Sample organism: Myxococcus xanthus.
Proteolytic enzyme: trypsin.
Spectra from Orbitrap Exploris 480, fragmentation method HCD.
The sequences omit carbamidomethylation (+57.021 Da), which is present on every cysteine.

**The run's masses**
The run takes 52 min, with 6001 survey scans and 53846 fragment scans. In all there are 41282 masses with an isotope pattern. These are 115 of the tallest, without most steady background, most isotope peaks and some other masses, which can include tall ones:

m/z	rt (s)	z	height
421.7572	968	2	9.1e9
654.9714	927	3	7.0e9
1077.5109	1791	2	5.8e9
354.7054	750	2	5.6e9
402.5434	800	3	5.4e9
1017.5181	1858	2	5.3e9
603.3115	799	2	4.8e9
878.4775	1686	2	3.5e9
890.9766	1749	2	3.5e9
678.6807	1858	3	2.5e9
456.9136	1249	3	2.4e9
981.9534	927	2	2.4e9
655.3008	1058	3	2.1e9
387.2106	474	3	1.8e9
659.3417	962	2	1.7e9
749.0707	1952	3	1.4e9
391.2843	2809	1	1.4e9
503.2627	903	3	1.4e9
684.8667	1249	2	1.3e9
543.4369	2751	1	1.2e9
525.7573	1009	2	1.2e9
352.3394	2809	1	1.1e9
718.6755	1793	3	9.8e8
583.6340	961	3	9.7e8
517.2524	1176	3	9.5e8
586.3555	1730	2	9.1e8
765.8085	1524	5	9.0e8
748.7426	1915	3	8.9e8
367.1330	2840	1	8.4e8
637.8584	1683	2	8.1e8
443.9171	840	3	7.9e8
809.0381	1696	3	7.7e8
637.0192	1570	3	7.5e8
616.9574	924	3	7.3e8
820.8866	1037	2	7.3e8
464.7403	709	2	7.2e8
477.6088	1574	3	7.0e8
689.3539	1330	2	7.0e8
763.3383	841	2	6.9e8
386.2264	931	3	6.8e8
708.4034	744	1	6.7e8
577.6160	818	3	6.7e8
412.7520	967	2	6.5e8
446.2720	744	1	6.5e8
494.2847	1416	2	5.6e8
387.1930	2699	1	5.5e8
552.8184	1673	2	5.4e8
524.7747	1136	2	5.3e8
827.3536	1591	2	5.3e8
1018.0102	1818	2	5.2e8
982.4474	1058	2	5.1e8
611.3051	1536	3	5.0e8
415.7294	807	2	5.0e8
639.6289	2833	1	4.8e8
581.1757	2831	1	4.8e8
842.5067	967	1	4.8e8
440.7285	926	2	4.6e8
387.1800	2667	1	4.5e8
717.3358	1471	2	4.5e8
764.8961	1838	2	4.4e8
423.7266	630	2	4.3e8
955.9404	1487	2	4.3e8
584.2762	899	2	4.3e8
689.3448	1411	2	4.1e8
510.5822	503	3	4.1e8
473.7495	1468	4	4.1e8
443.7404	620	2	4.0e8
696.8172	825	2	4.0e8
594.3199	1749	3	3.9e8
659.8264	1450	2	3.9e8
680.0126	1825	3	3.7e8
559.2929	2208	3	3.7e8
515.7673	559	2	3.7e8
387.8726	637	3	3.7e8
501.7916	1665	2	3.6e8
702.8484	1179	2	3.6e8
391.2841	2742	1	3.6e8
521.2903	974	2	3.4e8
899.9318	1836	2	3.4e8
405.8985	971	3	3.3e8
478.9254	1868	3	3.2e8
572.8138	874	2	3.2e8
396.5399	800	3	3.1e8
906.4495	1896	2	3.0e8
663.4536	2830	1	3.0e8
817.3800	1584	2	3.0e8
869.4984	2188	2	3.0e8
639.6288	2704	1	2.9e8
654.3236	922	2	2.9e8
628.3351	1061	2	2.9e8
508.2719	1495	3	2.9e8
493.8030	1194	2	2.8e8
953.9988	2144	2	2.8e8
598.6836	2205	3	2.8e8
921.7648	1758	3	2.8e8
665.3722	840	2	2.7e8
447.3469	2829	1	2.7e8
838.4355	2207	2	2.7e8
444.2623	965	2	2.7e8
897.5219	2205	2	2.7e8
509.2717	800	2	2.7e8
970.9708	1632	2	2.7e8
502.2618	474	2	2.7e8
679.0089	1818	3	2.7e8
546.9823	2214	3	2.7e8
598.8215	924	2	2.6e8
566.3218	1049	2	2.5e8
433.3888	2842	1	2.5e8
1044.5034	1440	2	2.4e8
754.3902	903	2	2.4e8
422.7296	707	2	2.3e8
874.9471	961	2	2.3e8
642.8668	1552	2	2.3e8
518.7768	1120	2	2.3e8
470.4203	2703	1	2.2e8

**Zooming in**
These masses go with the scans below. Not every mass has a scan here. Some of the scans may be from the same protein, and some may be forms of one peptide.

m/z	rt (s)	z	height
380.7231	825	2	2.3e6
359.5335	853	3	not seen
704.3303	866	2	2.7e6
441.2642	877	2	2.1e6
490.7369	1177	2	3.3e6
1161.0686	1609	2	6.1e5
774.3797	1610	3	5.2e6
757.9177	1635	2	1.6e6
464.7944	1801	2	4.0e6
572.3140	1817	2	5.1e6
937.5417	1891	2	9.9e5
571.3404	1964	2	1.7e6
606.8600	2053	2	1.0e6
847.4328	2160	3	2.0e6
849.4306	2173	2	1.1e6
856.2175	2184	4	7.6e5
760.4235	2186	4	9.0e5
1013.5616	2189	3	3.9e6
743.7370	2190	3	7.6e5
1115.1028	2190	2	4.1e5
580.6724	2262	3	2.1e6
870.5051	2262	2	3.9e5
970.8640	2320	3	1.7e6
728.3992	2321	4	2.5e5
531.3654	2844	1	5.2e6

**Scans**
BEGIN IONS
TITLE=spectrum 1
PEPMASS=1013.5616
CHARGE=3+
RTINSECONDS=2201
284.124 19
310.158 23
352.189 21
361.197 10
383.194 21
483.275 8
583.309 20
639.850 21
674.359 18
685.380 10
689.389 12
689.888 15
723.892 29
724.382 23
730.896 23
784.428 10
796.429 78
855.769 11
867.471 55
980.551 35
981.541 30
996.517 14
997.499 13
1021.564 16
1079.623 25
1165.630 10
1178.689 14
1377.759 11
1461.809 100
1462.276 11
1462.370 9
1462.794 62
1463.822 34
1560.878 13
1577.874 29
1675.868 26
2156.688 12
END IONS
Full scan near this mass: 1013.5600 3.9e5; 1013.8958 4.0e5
Proposed sequence: KSPAVQAEK[Biotin]LVSIPADVVLAPQVEAPR
Chance of being right: 0.25
Other possibilities: K[Biotin]SPAVQAEKLVSIPADVVLAPQVEAPR (prob. 0.10)
These differ only in where the modification sits.
Peaks accounted for, assuming the first: 284.124 (int. PAD), 383.194 (int. PADV), 583.309 (b(9)++), 639.850 (b(10)++), 689.389 (b(11)++), 689.888 (b(11)++ iso1), 723.892 (b(12)-H2O++), 724.382 (b(12)-NH3++), 796.429 (y(7)), 867.471 (y(8)), 980.551 (y(9)), 1021.564 (b(18)-NH3++), 1079.623 (y(10)), 1178.689 (y(11)), 1377.759 (b(11)), 1461.809 (y(14)), 1577.874 (b(13))

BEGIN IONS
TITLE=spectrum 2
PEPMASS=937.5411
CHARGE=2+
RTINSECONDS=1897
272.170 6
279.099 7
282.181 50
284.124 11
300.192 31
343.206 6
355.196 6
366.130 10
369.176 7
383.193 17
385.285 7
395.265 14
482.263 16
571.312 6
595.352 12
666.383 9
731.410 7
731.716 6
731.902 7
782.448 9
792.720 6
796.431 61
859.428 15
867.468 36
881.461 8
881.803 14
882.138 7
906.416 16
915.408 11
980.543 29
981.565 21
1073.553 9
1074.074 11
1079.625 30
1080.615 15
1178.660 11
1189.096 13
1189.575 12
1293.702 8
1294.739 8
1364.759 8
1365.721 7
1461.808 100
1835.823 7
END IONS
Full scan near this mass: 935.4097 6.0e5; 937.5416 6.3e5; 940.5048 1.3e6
Proposed sequence: LVSIPADVVLAPQVEAPR
Chance of being right: 0.99
Peaks accounted for: 272.170 (y(2)), 282.181 (b(3)-H2O), 284.124 (int. PAD), 300.192 (b(3)), 343.206 (y(3)), 383.193 (int. PADV), 395.265 (b(4)-H2O), 482.263 (y(9)-NH3++), 571.312 (y(5)), 731.410 (y(14)++), 796.431 (y(7)), 867.468 (y(8)), 980.543 (y(9)), 1079.625 (y(10)), 1293.702 (y(12)), 1364.759 (y(13)), 1461.808 (y(14))

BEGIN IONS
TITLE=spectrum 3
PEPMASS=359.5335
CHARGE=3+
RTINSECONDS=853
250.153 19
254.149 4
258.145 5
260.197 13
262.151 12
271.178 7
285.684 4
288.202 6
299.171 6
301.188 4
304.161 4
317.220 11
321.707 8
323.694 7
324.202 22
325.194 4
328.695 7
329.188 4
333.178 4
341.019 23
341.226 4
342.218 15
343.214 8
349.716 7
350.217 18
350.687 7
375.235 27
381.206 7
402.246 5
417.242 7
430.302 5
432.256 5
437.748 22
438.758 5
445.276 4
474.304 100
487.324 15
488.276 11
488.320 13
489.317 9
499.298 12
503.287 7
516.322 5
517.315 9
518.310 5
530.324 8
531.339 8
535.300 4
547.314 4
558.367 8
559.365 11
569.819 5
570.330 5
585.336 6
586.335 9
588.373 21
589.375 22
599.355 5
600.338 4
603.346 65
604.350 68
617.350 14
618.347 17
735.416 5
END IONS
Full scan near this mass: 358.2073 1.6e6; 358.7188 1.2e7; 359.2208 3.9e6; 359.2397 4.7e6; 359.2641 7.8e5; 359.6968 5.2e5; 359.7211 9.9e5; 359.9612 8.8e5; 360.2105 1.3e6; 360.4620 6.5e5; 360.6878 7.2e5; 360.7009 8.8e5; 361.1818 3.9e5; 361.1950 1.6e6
Proposed sequence: TTLDRFPAR
Chance of being right: 0.80
Peaks accounted for: 323.694 (y(5)++), 343.214 (y(3)), 381.206 (y(6)++), 437.748 (y(7)++), 488.276 (y(8)++)

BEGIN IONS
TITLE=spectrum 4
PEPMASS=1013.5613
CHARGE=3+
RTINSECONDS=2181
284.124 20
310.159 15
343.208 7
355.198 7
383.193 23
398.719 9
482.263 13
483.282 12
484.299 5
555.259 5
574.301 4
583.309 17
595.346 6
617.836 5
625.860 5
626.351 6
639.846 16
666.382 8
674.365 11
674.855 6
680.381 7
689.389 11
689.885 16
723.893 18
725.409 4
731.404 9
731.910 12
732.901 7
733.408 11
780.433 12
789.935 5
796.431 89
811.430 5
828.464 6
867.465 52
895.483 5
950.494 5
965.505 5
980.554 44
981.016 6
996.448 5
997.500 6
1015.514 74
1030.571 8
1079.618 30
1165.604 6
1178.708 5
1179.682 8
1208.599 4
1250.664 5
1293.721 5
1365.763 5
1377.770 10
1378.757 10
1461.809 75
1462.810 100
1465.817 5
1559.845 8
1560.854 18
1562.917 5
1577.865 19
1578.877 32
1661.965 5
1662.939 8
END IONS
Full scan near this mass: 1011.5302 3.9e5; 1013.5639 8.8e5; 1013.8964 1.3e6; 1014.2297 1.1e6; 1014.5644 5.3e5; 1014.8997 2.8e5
Against scan 2, this peptide measures about 1164.59 Da heavier. The peaks in common include that scan's y(3), y(7), y(8), y(9), y(10), y(12), y(14) and y(14)++.
Proposed sequence: KSPAVQAEK[Biotin]LVSIPADVVLAPQVEAPR
Chance of being right: 0.90
Peaks accounted for: 284.124 (int. PAD), 343.208 (y(3)), 355.198 (int. SPAV), 383.193 (int. PADV), 398.719 (y(7)++), 482.263 (y(9)-NH3++), 555.259 (int. AEK[Biotin]), 574.301 (b(9)-H2O++), 583.309 (b(9)++), 595.346 (int. PADVVL), 639.846 (b(10)++), 674.365 (y(13)-NH3++), 680.381 (b(11)-H2O++), 689.389 (b(11)++), 689.885 (b(11)++ iso1), 723.893 (b(12)-H2O++), 731.404 (y(14)++), 731.910 (y(14)++ iso1), 732.901 (b(12)++), 733.408 (b(12)++ iso1), 780.433 (b(13)-H2O++), 796.431 (y(7)), 811.430 (b(8)), 867.465 (y(8)), 980.554 (y(9)), 1079.618 (y(10)), 1165.604 (b(9)), 1178.708 (y(11)), 1293.721 (y(12)), 1377.770 (b(11)), 1461.809 (y(14)), 1462.810 (y(14) iso1), 1559.845 (b(13)-H2O), 1560.854 (b(13)-NH3), 1577.865 (b(13)), 1578.877 (b(13) iso1)

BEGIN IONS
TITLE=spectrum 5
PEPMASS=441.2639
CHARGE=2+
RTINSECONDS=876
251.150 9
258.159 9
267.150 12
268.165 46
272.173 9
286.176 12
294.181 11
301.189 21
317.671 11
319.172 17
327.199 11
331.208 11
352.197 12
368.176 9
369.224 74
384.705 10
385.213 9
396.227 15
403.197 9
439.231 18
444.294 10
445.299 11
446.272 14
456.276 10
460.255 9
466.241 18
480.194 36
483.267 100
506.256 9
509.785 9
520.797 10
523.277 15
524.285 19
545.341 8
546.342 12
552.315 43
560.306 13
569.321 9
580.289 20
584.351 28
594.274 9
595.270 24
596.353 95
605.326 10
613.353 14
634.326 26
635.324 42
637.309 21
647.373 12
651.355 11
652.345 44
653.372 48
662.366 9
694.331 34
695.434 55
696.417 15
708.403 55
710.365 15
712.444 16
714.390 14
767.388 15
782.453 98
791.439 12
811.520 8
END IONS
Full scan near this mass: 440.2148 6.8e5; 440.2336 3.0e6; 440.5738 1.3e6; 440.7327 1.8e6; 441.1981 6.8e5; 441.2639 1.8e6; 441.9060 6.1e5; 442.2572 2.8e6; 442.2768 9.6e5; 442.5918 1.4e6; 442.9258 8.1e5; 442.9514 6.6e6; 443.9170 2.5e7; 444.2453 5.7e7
Proposed sequence: VSVINPPR
Chance of being right: 0.99
Peaks accounted for: 268.165 (b(3)-H2O), 272.173 (y(2)), 286.176 (b(3)), 352.197 (y(3)-NH3), 369.224 (y(3)), 466.241 (y(4)-NH3), 483.267 (y(4)), 596.353 (y(5)), 782.453 (y(7))

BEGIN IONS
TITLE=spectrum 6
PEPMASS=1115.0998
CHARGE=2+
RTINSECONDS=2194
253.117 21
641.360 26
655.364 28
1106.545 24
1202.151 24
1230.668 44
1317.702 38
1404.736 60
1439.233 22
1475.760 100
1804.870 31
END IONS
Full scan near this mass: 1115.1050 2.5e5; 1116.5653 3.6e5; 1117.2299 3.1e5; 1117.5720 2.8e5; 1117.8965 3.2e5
Proposed sequence: VLIVDDVASSGDTLELATALAR
Chance of being right: 0.90
Peaks accounted for: 655.364 (b(6)), 1230.668 (y(12)), 1317.702 (y(13)), 1404.736 (y(14)), 1475.760 (y(15)), 1804.870 (y(18))

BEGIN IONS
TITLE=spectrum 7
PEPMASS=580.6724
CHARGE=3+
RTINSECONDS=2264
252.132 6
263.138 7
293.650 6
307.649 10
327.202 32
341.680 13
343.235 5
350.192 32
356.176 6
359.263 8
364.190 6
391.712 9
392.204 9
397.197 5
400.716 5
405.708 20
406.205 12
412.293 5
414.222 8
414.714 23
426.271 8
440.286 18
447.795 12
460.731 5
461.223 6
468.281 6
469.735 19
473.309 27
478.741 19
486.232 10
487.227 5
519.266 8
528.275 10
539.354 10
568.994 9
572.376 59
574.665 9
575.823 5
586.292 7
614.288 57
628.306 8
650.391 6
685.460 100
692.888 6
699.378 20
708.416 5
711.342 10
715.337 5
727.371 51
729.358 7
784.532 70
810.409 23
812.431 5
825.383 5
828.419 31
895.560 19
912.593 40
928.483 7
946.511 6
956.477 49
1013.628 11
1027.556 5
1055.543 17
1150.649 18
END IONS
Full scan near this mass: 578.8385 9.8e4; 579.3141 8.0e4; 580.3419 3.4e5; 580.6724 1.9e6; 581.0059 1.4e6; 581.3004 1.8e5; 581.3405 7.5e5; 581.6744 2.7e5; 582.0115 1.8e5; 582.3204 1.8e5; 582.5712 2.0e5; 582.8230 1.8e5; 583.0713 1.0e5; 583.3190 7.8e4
Proposed sequence: VDRDQLTQVLVNLVK
Chance of being right: 0.99
Peaks accounted for: 307.649 (b(5)++), 327.202 (int. LVN), 343.235 (y(6)++), 359.263 (y(3)), 364.190 (b(6)++), 405.708 (b(7)-H2O++), 406.205 (b(7)-NH3++), 414.714 (b(7)++), 426.271 (int. VLVN), 440.286 (int. QVLV), 469.735 (b(8)-H2O++), 473.309 (y(4)), 478.741 (b(8)++), 486.232 (b(4)), 519.266 (b(9)-H2O++), 528.275 (b(9)++), 572.376 (y(5)), 574.665 (p-H2O+++), 575.823 (b(10)-H2O++), 586.292 (a(5)), 614.288 (b(5)), 685.460 (y(6)), 699.378 (a(6)), 727.371 (b(6)), 784.532 (y(7)), 810.409 (b(7)-H2O), 828.419 (b(7)), 895.560 (y(8)-NH3), 912.593 (y(8)), 928.483 (a(8)), 956.477 (b(8)), 1013.628 (y(9)), 1027.556 (a(9)), 1055.543 (b(9))

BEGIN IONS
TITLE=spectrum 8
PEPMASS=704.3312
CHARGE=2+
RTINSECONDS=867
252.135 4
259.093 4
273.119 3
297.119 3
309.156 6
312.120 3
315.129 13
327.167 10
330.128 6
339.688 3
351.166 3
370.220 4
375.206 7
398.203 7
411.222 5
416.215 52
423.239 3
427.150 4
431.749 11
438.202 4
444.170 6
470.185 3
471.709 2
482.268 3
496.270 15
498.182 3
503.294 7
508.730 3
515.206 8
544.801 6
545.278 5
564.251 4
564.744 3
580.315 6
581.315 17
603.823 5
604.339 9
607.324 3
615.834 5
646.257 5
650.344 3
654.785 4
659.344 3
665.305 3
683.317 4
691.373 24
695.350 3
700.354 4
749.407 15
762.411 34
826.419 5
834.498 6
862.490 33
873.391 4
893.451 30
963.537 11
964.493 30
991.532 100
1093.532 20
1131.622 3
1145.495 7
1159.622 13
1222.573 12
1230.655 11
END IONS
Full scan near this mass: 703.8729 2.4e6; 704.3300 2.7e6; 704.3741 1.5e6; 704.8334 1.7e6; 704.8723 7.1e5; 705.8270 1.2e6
Proposed sequence: NAEEAMASTGGTLR
Chance of being right: 0.99
Peaks accounted for: 297.119 (b(3)-H2O), 312.120 (int. AEE-H2O), 315.129 (b(3)), 330.128 (int. AEE), 427.150 (b(4)-NH3), 444.170 (b(4)), 498.182 (b(5)-NH3), 503.294 (y(5)), 515.206 (b(5)), 604.339 (y(6)), 691.373 (y(7)), 762.411 (y(8)), 893.451 (y(9)), 964.493 (y(10)), 1093.532 (y(11)), 1222.573 (y(12))

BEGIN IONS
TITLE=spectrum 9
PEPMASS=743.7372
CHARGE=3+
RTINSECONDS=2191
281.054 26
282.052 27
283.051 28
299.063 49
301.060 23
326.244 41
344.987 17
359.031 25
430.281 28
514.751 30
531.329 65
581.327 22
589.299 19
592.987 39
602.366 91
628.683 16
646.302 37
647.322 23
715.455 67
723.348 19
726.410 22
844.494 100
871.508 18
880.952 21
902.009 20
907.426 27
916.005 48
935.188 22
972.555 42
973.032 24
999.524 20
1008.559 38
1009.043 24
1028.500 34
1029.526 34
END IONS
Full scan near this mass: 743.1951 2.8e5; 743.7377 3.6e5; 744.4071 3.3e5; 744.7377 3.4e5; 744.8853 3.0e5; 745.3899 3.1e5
Proposed sequence: VLIVDDVASSGDTLELATALAR
Chance of being right: 0.90
Peaks accounted for: 326.244 (b(3)), 430.281 (y(4)), 531.329 (y(5)), 602.366 (y(6)), 715.455 (y(7)), 844.494 (y(8)), 999.524 (b(10)), 1009.043 (y(20)++)

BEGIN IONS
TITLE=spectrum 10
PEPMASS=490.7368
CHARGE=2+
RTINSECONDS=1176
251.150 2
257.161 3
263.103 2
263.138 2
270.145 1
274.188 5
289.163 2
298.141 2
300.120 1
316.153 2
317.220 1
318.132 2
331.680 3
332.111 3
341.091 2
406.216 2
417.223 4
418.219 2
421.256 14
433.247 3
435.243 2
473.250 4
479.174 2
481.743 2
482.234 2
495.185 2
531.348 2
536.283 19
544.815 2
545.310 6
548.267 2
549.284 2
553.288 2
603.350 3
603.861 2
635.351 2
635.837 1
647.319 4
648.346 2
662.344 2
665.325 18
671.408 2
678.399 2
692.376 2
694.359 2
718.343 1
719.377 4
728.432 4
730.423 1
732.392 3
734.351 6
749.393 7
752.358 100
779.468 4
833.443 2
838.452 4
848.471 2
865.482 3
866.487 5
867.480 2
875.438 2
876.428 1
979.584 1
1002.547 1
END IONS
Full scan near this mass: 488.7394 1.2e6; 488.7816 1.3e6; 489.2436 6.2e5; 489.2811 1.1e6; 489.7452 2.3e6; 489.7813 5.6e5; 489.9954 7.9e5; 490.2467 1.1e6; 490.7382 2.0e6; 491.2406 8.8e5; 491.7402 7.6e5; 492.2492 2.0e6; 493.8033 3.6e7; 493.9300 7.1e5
Proposed sequence: DLSEDFVR
Chance of being right: 0.99
Peaks accounted for: 257.161 (y(2)-NH3), 263.103 (int. DF), 274.188 (y(2)), 298.141 (b(3)-H2O), 316.153 (b(3)), 332.111 (int. SED), 421.256 (y(3)), 479.174 (int. SEDF), 536.283 (y(4)), 647.319 (y(5)-H2O), 665.325 (y(5)), 734.351 (y(6)-H2O), 752.358 (y(6))

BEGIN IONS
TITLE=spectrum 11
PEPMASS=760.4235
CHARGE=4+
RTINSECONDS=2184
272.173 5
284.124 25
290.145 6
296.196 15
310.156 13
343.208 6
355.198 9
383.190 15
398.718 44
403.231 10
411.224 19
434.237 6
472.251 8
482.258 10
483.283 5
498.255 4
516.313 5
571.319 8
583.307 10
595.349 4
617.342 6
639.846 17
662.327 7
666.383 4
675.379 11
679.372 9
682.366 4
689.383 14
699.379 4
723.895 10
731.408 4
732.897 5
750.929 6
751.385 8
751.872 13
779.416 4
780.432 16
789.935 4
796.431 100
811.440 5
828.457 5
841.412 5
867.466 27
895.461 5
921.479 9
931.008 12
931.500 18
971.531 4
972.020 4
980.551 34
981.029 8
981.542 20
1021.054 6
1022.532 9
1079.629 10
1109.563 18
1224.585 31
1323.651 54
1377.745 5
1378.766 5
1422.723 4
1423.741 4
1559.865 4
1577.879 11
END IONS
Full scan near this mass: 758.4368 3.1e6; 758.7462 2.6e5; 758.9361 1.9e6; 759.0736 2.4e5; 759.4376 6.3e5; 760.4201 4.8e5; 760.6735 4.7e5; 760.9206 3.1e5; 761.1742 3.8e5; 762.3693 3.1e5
Same neutral mass as scan 4, at another charge and at about the same time. The peaks in common include that scan's b(13), y(3), y(7), y(7)++, y(8), y(9), y(10) and y(14)++.
Proposed sequence: KSPAVQAEK[Biotin]LVSIPADVVLAPQVEAPR
Chance of being right: 0.85
Peaks accounted for: 272.173 (y(2)), 284.124 (int. PAD), 343.208 (y(3)), 355.198 (int. SPAV), 383.190 (int. PADV), 398.718 (y(7)++), 434.237 (y(8)++), 472.251 (y(4)), 482.258 (y(9)-NH3++), 571.319 (y(5)), 583.307 (b(9)++), 595.349 (int. PADVVL), 639.846 (b(10)++), 689.383 (b(11)++), 699.379 (y(6)), 723.895 (b(12)-H2O++), 731.408 (y(14)++), 732.897 (b(12)++), 779.416 (y(7)-NH3), 780.432 (b(13)-H2O++), 796.431 (y(7)), 811.440 (b(8)), 867.466 (y(8)), 931.008 (b(16)++), 971.531 (b(17)-H2O++), 972.020 (b(17)-NH3++), 980.551 (y(9)), 1021.054 (b(18)-H2O++), 1079.629 (y(10)), 1377.745 (b(11)), 1559.865 (b(13)-H2O), 1577.879 (b(13))

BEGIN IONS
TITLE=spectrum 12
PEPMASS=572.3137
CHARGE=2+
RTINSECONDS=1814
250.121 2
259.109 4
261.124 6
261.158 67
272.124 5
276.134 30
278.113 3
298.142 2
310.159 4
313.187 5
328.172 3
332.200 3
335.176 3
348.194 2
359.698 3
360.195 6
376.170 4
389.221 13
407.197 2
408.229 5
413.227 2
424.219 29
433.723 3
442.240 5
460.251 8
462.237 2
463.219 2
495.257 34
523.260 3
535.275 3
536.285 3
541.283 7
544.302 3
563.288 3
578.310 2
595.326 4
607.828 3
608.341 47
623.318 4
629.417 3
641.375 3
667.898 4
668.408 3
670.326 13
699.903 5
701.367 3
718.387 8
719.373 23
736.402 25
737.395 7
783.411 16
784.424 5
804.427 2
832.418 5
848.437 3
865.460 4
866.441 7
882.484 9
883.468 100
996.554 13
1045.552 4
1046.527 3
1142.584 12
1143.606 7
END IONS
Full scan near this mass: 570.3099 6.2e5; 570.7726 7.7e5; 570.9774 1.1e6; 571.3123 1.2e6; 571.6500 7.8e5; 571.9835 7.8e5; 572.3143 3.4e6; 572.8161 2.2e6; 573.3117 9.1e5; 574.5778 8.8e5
Proposed sequence: FLFQLAYNK
Chance of being right: 0.99
Peaks accounted for: 250.121 (int. YN-CO), 261.158 (b(2)), 276.134 (int. FQ), 278.113 (int. YN), 313.187 (int. QLA), 348.194 (int. LAY), 360.195 (y(6)-NH3++), 389.221 (int. LFQ), 407.197 (y(3)-NH3), 408.229 (b(3)), 424.219 (y(3)), 433.723 (y(7)-NH3++), 442.240 (y(7)++), 462.237 (int. LAYN), 495.257 (y(4)), 536.285 (b(4)), 608.341 (y(5)), 719.373 (y(6)-NH3), 736.402 (y(6)), 865.460 (b(7)-H2O), 866.441 (b(7)-NH3), 883.468 (b(7)), 996.554 (y(8))
Probable second peptide in the scan: PFMPVPYVIEQTHR, 3+, precursor 571.96. Ions: 376.170 (b(3)), 413.227 (y(3)), 541.283 (y(4)), 670.326 (y(5)), 783.411 (y(6)), 882.484 (y(7))

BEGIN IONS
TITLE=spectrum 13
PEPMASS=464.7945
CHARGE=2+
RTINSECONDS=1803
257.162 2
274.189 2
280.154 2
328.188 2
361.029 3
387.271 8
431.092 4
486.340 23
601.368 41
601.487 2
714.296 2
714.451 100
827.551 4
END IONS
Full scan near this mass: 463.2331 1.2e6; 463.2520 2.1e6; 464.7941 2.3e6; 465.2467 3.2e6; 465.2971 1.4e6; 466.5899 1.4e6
Proposed sequence: TLLDVLVR
Chance of being right: 0.99
Peaks accounted for: 257.162 (y(2)-NH3), 274.189 (y(2)), 328.188 (int. LDV), 387.271 (y(3)), 486.340 (y(4)), 601.368 (y(5)), 714.451 (y(6))

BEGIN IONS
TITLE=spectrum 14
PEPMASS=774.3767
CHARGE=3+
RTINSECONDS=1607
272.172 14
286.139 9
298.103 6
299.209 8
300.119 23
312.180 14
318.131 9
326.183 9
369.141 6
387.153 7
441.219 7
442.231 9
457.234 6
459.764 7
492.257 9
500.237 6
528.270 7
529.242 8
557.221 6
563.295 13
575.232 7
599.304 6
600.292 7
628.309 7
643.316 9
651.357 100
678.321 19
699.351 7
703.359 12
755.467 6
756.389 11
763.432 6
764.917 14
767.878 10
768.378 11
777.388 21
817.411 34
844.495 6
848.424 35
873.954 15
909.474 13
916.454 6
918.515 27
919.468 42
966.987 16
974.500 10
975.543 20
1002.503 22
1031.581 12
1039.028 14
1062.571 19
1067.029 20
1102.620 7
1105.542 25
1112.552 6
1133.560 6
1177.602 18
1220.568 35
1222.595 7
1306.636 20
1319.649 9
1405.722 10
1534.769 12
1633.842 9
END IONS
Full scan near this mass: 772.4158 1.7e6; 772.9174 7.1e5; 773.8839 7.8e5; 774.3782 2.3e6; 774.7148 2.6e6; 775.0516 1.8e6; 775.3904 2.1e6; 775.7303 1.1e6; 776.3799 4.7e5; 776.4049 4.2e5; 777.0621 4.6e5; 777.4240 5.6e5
Proposed sequence: STEADAIVEVEDSGPGIPLEHR
Chance of being right: 0.99
Peaks accounted for: 300.119 (b(3)-H2O), 312.180 (y(2)), 318.131 (b(3)), 326.183 (y(5)++), 387.153 (int. EADA), 441.219 (y(3)), 459.764 (y(8)++), 557.221 (b(6)-H2O), 575.232 (b(6)), 651.357 (y(5)), 703.359 (y(13)++), 767.878 (y(14)++), 768.378 (p-H2O+++), 817.411 (y(15)++), 873.954 (y(16)++), 909.474 (y(17)++), 918.515 (y(8)), 966.987 (y(18)++), 975.543 (y(9)), 1002.503 (y(19)++), 1062.571 (y(10)), 1067.029 (y(20)++), 1177.602 (y(11)), 1306.636 (y(12)), 1405.722 (y(13)), 1534.769 (y(14)), 1633.842 (y(15))

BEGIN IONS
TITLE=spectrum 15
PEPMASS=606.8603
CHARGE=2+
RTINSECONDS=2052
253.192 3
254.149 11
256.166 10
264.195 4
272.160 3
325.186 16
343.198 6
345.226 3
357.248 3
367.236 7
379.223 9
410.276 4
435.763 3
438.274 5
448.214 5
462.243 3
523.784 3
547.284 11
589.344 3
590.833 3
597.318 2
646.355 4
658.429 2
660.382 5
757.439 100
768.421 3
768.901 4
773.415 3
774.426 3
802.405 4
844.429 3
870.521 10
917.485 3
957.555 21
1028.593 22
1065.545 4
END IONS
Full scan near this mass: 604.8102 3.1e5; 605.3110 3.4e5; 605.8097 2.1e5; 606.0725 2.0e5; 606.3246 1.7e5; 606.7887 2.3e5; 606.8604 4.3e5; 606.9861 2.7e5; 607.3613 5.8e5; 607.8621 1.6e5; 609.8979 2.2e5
Proposed sequence: ALASLPAMLGIR
Chance of being right: 0.99
Peaks accounted for: 254.149 (int. LAS-H2O), 256.166 (b(3)), 272.160 (int. LAS), 325.186 (b(4)-H2O), 343.198 (b(4)), 345.226 (y(3)), 379.223 (y(7)++), 435.763 (y(8)++), 438.274 (b(5)-H2O), 589.344 (y(5)), 660.382 (y(6)), 757.439 (y(7)), 870.521 (y(8)), 957.555 (y(9)), 1028.593 (y(10))

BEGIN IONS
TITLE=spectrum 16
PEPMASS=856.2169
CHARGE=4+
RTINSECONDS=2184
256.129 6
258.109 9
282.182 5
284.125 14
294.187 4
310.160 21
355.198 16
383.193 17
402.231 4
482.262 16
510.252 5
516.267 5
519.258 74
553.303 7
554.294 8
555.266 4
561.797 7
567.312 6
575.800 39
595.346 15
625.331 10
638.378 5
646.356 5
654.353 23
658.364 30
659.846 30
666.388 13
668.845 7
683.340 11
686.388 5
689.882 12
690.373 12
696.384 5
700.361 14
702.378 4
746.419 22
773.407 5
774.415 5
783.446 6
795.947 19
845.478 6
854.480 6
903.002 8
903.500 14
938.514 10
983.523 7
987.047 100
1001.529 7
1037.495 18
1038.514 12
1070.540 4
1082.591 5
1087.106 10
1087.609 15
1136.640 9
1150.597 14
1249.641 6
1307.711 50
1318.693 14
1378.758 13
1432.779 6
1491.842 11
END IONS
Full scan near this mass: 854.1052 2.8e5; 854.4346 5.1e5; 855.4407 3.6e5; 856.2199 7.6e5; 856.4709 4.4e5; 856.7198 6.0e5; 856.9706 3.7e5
Proposed sequence: SPAVQAEK[Biotin]LVSIPADVVLAPQVEAPRQPTGK
Chance of being right: 0.90
Peaks accounted for: 256.129 (b(3)), 282.182 (int. IPA), 284.125 (int. PAD), 355.198 (b(4)), 383.193 (int. PADV), 402.231 (y(4)), 482.262 (int. PADVV), 510.252 (b(8)-H2O++), 519.258 (b(8)++), 554.294 (b(6)), 575.800 (b(9)++), 595.346 (int. PADVVL), 625.331 (b(10)++), 654.353 (y(12)++), 658.364 (y(19)+++), 659.846 (b(11)-H2O++), 668.845 (b(11)++), 683.340 (b(7)), 686.388 (y(6)), 689.882 (y(13)++), 746.419 (y(14)++), 783.446 (y(7)), 795.947 (y(15)++), 845.478 (y(16)++), 854.480 (y(8)), 903.002 (y(17)++), 903.500 (y(17)++ iso1), 938.514 (y(18)++), 983.523 (y(9)), 987.047 (y(19)++), 1037.495 (b(8)), 1082.591 (y(10)), 1087.106 (y(21)++), 1087.609 (y(21)++ iso1), 1136.640 (y(22)++), 1150.597 (b(9)), 1249.641 (b(10)), 1307.711 (y(12)), 1318.693 (b(11)-H2O), 1378.758 (y(13)), 1491.842 (y(14))

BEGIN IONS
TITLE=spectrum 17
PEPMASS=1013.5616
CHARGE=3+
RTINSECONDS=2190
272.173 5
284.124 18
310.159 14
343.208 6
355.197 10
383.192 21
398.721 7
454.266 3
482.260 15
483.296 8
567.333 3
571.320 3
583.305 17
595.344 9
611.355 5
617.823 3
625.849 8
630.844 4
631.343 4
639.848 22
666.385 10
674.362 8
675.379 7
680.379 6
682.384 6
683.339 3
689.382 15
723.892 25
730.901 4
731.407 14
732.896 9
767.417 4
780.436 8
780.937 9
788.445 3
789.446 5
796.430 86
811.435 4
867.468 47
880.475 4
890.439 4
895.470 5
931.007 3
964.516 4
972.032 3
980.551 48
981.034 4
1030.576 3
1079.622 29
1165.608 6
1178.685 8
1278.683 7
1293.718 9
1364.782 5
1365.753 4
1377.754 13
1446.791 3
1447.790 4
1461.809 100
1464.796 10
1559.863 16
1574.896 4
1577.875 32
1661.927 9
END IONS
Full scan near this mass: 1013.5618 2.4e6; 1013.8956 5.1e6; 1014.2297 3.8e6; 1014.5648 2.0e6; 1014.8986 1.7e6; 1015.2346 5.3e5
The same precursor as scan 4 and at about the same time. Recurring here: that scan's y(7)++, y(8), y(9), y(10), y(11), y(12), y(14) and y(14)++.
Proposed sequence: KSPAVQAEK[Biotin]LVSIPADVVLAPQVEAPR
Chance of being right: 0.90
Peaks accounted for: 272.173 (y(2)), 284.124 (int. PAD), 343.208 (y(3)), 355.197 (int. SPAV), 383.192 (int. PADV), 398.721 (y(7)++), 482.260 (y(9)-NH3++), 483.296 (b(5)), 567.333 (int. K[Biotin]LV), 571.320 (y(5)), 583.305 (b(9)++), 595.344 (int. PADVVL), 611.355 (b(6)), 630.844 (b(10)-H2O++), 631.343 (b(10)-NH3++), 639.848 (b(10)++), 674.362 (y(13)-NH3++), 680.379 (b(11)-H2O++), 682.384 (b(7)), 689.382 (b(11)++), 723.892 (b(12)-H2O++), 731.407 (y(14)++), 732.896 (b(12)++), 780.436 (b(13)-H2O++), 780.937 (b(13)-NH3++), 789.446 (b(13)++), 796.430 (y(7)), 811.435 (b(8)), 867.468 (y(8)), 931.007 (b(16)++), 972.032 (b(17)-NH3++), 980.551 (y(9)), 1079.622 (y(10)), 1165.608 (b(9)), 1178.685 (y(11)), 1278.683 (b(10)), 1293.718 (y(12)), 1377.754 (b(11)), 1446.791 (b(12)-H2O), 1447.790 (b(12)-H2O iso1), 1461.809 (y(14)), 1464.796 (b(12)), 1559.863 (b(13)-H2O), 1574.896 (y(15)), 1577.875 (b(13)), 1661.927 (y(16))

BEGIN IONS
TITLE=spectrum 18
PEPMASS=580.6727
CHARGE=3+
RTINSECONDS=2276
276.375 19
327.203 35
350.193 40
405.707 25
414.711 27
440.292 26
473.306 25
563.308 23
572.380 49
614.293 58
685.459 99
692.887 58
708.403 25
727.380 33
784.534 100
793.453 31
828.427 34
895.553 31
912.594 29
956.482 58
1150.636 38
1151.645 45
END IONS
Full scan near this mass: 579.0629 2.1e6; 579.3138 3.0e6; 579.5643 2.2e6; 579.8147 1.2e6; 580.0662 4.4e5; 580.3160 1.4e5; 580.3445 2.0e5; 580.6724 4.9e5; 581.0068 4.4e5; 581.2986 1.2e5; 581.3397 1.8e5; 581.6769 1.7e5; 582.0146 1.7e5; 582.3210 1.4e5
The same precursor as scan 7 and at about the same time. The peaks in common include that scan's b(6), b(7), b(8), y(4), y(5), y(6), y(7) and y(8).
Proposed sequence: VDRDQLTQVLVNLVK
Chance of being right: 0.99
Peaks accounted for: 327.203 (int. LVN), 405.707 (b(7)-H2O++), 440.292 (int. QVLV), 473.306 (y(4)), 572.380 (y(5)), 614.293 (b(5)), 685.459 (y(6)), 727.380 (b(6)), 784.534 (y(7)), 828.427 (b(7)), 912.594 (y(8)), 956.482 (b(8)), 1150.636 (b(10)-H2O), 1151.645 (b(10)-H2O iso1)

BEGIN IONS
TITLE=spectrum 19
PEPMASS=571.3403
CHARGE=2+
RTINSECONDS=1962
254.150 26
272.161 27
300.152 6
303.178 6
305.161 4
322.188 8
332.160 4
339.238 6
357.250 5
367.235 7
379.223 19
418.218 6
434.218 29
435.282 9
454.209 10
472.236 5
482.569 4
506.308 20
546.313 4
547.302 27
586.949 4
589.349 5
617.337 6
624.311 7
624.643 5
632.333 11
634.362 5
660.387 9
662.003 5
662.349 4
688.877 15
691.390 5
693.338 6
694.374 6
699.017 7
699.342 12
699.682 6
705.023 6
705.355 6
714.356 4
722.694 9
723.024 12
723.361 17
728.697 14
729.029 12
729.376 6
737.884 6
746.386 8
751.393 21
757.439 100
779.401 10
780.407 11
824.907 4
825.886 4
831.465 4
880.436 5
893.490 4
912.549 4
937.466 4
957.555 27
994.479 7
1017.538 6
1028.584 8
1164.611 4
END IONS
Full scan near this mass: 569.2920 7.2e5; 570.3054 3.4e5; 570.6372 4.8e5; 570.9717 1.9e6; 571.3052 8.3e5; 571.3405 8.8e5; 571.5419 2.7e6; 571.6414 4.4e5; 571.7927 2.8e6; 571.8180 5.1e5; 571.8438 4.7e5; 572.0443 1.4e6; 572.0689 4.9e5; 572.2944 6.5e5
Compared with scan 15, this peptide measures about 71.04 Da lighter. Shared peaks include that scan's y(5), y(6), y(7), y(7)++, y(9) and y(10). Moved by the same mass: scan 15's b(4) to 272.161 (b(3) here).
Proposed sequence: LASLPAMLGIR
Chance of being right: 0.99
Peaks accounted for: 254.150 (b(3)-H2O), 272.161 (b(3)), 367.235 (b(4)-H2O), 379.223 (y(7)++), 589.349 (y(5)), 660.387 (y(6)), 757.439 (y(7)), 957.555 (y(9)), 1028.584 (y(10))

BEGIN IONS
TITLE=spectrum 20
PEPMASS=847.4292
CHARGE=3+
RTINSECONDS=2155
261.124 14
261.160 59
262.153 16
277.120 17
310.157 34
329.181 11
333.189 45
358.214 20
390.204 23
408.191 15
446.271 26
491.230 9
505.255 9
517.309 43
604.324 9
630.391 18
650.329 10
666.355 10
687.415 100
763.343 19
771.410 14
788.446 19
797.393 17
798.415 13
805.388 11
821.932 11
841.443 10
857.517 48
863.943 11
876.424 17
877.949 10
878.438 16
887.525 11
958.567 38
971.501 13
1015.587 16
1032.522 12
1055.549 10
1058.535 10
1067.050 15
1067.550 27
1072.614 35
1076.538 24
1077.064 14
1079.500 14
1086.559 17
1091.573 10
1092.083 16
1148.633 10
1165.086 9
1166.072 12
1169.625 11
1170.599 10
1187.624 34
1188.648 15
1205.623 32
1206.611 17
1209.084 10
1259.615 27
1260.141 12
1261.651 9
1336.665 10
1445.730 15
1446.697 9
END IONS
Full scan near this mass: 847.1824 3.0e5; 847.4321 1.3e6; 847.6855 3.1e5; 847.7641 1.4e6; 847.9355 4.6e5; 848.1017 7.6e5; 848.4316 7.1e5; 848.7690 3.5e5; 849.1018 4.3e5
Proposed sequence: IFEPYFTTK[Biotin]DGGTGLGLAIASR
Chance of being right: 0.90
Peaks accounted for: 261.124 (int. PY), 261.160 (b(2)), 262.153 (y(2)), 277.120 (int. FE), 329.181 (int. GTGL), 333.189 (y(3)), 390.204 (b(3)), 408.191 (int. PYF), 446.271 (y(4)), 517.309 (y(5)), 630.391 (y(6)), 650.329 (b(5)), 687.415 (y(7)), 763.343 (b(11)++), 771.410 (y(14)++), 797.393 (b(6)), 821.932 (y(15)++), 841.443 (p-H2O+++), 857.517 (y(9)), 863.943 (y(16)-NH3++), 958.567 (y(10)), 1015.587 (y(11)), 1067.050 (y(19)-H2O++), 1067.550 (y(19)-NH3++), 1072.614 (y(12)), 1169.625 (y(13)-H2O), 1170.599 (y(13)-NH3), 1187.624 (y(13))

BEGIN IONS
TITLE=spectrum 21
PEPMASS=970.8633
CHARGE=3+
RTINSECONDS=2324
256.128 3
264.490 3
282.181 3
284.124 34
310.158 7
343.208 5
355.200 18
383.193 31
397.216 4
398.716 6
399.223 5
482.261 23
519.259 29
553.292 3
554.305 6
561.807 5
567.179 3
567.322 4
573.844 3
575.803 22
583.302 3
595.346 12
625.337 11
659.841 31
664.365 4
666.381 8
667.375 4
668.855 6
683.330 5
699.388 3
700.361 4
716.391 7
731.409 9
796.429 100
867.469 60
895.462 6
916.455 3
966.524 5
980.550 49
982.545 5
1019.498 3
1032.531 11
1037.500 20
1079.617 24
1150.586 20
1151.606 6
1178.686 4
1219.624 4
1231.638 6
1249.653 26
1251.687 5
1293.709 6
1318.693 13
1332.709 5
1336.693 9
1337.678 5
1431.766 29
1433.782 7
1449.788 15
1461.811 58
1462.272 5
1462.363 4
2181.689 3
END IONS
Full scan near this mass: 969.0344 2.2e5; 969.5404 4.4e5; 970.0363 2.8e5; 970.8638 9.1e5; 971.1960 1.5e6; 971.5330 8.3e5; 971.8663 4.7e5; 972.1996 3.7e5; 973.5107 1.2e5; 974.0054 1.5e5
Compared with scan 4, this peptide measures about 128.09 Da lighter. The peaks in common include that scan's y(7)++, y(8), y(9), y(10), y(11), y(12), y(14) and y(14)++. Moved by the same mass, divided by the ion's charge: scan 4's b(8) to 683.330 (b(7) here), b(9) to 1037.500 (b(8) here), b(9)++ to 519.259 (b(8)++ here), b(10)++ to 575.803 (b(9)++ here), b(11) to 1249.653 (b(10) here).
Proposed sequence: SPAVQAEK[Biotin]LVSIPADVVLAPQVEAPR
Chance of being right: 0.85
Peaks accounted for: 256.128 (b(3)), 282.181 (int. IPA), 284.124 (int. PAD), 343.208 (y(3)), 355.200 (b(4)), 383.193 (int. PADV), 398.716 (y(7)++), 482.261 (y(9)-NH3++), 519.259 (b(8)++), 575.803 (b(9)++), 595.346 (int. PADVVL), 625.337 (b(10)++), 659.841 (b(11)-H2O++), 668.855 (b(11)++), 683.330 (b(7)), 699.388 (y(6)), 716.391 (b(12)-H2O++), 731.409 (y(14)++), 796.429 (y(7)), 867.469 (y(8)), 980.550 (y(9)), 1019.498 (b(8)-H2O), 1037.500 (b(8)), 1079.617 (y(10)), 1150.586 (b(9)), 1178.686 (y(11)), 1231.638 (b(10)-H2O), 1249.653 (b(10)), 1293.709 (y(12)), 1318.693 (b(11)-H2O), 1336.693 (b(11)), 1431.766 (b(12)-H2O), 1449.788 (b(12)), 1461.811 (y(14))

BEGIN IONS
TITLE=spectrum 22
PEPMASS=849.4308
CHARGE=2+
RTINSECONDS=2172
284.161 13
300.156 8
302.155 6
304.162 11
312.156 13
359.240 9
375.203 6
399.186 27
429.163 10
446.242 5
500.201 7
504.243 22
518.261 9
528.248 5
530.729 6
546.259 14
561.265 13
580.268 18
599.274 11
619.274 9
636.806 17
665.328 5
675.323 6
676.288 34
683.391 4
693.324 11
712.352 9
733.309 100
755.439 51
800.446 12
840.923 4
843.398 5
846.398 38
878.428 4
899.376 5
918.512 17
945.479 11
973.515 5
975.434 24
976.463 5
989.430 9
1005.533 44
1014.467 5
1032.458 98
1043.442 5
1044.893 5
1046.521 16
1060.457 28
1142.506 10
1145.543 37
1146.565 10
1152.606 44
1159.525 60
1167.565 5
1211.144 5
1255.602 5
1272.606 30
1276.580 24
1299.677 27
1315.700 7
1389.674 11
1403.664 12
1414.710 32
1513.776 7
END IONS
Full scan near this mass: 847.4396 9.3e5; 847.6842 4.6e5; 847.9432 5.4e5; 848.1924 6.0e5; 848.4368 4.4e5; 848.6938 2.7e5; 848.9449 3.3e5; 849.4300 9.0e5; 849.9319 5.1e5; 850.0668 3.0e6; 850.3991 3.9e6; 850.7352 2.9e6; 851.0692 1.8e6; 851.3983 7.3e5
Proposed sequence: SPVDFFSYPAIDALR
Chance of being right: 0.99
Peaks accounted for: 284.161 (b(3)), 300.156 (int. AID), 312.156 (int. PVD), 359.240 (y(3)), 399.186 (b(4)), 518.261 (a(5)), 528.248 (b(5)-H2O), 546.259 (b(5)), 665.328 (a(6)), 675.323 (b(6)-H2O), 693.324 (b(6)), 755.439 (y(7)), 840.923 (p-NH3++), 918.512 (y(8)), 1005.533 (y(9)), 1152.606 (y(10)), 1299.677 (y(11)), 1414.710 (y(12)), 1513.776 (y(13))
Probable second peptide in the scan: LFNADPDTDAVIMIGEIGGDAEER, 3+, precursor 850.06. Ions: 304.162 (y(2)), 375.203 (b(3)), 446.242 (b(4)), 504.243 (y(4)), 561.265 (b(5)), 676.288 (y(6)), 733.309 (y(7)), 846.398 (y(8)), 975.434 (y(9)), 1032.458 (y(10)), 1060.457 (b(10)), 1145.543 (y(11)), 1159.525 (b(11)), 1272.606 (b(12)), 1276.580 (y(12)), 1389.674 (y(13))

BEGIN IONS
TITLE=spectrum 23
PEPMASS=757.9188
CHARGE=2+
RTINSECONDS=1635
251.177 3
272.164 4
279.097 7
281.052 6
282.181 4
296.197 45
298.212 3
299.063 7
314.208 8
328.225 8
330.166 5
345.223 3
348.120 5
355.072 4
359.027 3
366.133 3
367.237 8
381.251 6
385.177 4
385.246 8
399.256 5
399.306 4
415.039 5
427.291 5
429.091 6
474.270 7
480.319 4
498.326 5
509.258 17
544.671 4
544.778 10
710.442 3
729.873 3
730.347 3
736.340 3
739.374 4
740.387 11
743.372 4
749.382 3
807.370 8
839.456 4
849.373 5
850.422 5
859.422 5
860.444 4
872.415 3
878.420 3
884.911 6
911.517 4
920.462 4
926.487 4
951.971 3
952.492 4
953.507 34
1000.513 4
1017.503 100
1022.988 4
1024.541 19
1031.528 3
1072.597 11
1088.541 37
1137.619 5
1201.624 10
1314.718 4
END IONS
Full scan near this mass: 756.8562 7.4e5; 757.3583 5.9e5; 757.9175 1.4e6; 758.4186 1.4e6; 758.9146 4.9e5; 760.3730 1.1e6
Proposed sequence: SLILANLGLGEQMR
Chance of being right: 0.85
Peaks accounted for: 296.197 (b(3)-H2O), 298.212 (int. ILA), 314.208 (b(3)), 427.291 (b(4)), 480.319 (b(5)-H2O), 498.326 (b(5)), 509.258 (y(9)++), 544.778 (y(10)++), 1017.503 (y(9)), 1088.541 (y(10)), 1201.624 (y(11)), 1314.718 (y(12))

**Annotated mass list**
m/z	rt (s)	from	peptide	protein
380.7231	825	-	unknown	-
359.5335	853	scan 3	TTLDRFPAR (uncertain)	pomZ, if the peptide is right
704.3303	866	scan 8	NAEEAMASTGGTLR	Signal transduction histidine-protein kinase/phosphatase MprB (Q1D1Y6)
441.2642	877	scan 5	VSVINPPR	DUF3052 family protein (A0A7Y4IGY7)
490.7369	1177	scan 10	DLSEDFVR	DUF3052 family protein (A0A7Y4IGY7)
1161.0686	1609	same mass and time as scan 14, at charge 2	STEADAIVEVEDSGPGIPLEHR	Signal transduction histidine-protein kinase/phosphatase MprB (Q1D1Y6)
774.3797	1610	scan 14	STEADAIVEVEDSGPGIPLEHR	Signal transduction histidine-protein kinase/phosphatase MprB (Q1D1Y6)
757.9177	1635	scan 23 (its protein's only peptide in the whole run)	SLILANLGLGEQMR	Thiol reductase thioredoxin (A0A7Y4IGE5) (rests on one peptide)
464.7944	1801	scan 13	TLLDVLVR	pomZ
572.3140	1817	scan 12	FLFQLAYNK	pilG
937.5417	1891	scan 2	LVSIPADVVLAPQVEAPR	Phosphoribosyl transferase (A0A7Y4IP55)
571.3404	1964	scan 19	LASLPAMLGIR	DUF3052 family protein (A0A7Y4IGY7)
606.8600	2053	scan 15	ALASLPAMLGIR	DUF3052 family protein (A0A7Y4IGY7)
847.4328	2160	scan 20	IFEPYFTTK[Biotin]DGGTGLGLAIASR	Signal transduction histidine-protein kinase/phosphatase MprB (Q1D1Y6)
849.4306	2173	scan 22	SPVDFFSYPAIDALR	TIGR02265 family protein (Q1D056)
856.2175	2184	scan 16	SPAVQAEK[Biotin]LVSIPADVVLAPQVEAPRQPTGK	Phosphoribosyl transferase (A0A7Y4IP55)
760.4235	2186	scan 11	KSPAVQAEK[Biotin]LVSIPADVVLAPQVEAPR	Phosphoribosyl transferase (A0A7Y4IP55)
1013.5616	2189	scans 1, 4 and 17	KSPAVQAEK[Biotin]LVSIPADVVLAPQVEAPR	Phosphoribosyl transferase (A0A7Y4IP55)
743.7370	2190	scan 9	VLIVDDVASSGDTLELATALAR	Phosphoribosyl transferase (A0A7Y4IP55)
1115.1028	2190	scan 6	VLIVDDVASSGDTLELATALAR	Phosphoribosyl transferase (A0A7Y4IP55)
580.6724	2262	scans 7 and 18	VDRDQLTQVLVNLVK	Signal transduction histidine-protein kinase/phosphatase MprB (Q1D1Y6)
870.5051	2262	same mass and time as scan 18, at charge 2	VDRDQLTQVLVNLVK	Signal transduction histidine-protein kinase/phosphatase MprB (Q1D1Y6)
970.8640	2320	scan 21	SPAVQAEK[Biotin]LVSIPADVVLAPQVEAPR	Phosphoribosyl transferase (A0A7Y4IP55)
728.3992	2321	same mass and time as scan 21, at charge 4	SPAVQAEK[Biotin]LVSIPADVVLAPQVEAPR	Phosphoribosyl transferase (A0A7Y4IP55)
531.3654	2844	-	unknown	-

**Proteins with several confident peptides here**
- Scans 2, 4, 6, 9, 11, 16, 17 and 21: 5 peptides of Phosphoribosyl transferase (HNV28_31810, A0A7Y4IP55). These scans cover residues 39-70 and 170-191 of its 247 residues. Scan 1 may belong here too.
- Scans 5, 10, 15 and 19: 4 peptides of DUF3052 family protein (HNV28_12175, A0A7Y4IGY7). These scans cover residues 5-16, 21-28 and 94-101 of its 147 residues.
- Scans 7, 8, 14, 18 and 20: 4 peptides of Signal transduction histidine-protein kinase/phosphatase MprB (MXAN_5184, Q1D1Y6). These scans cover residues 471-499, 504-525 and 528-549 of its 578 residues.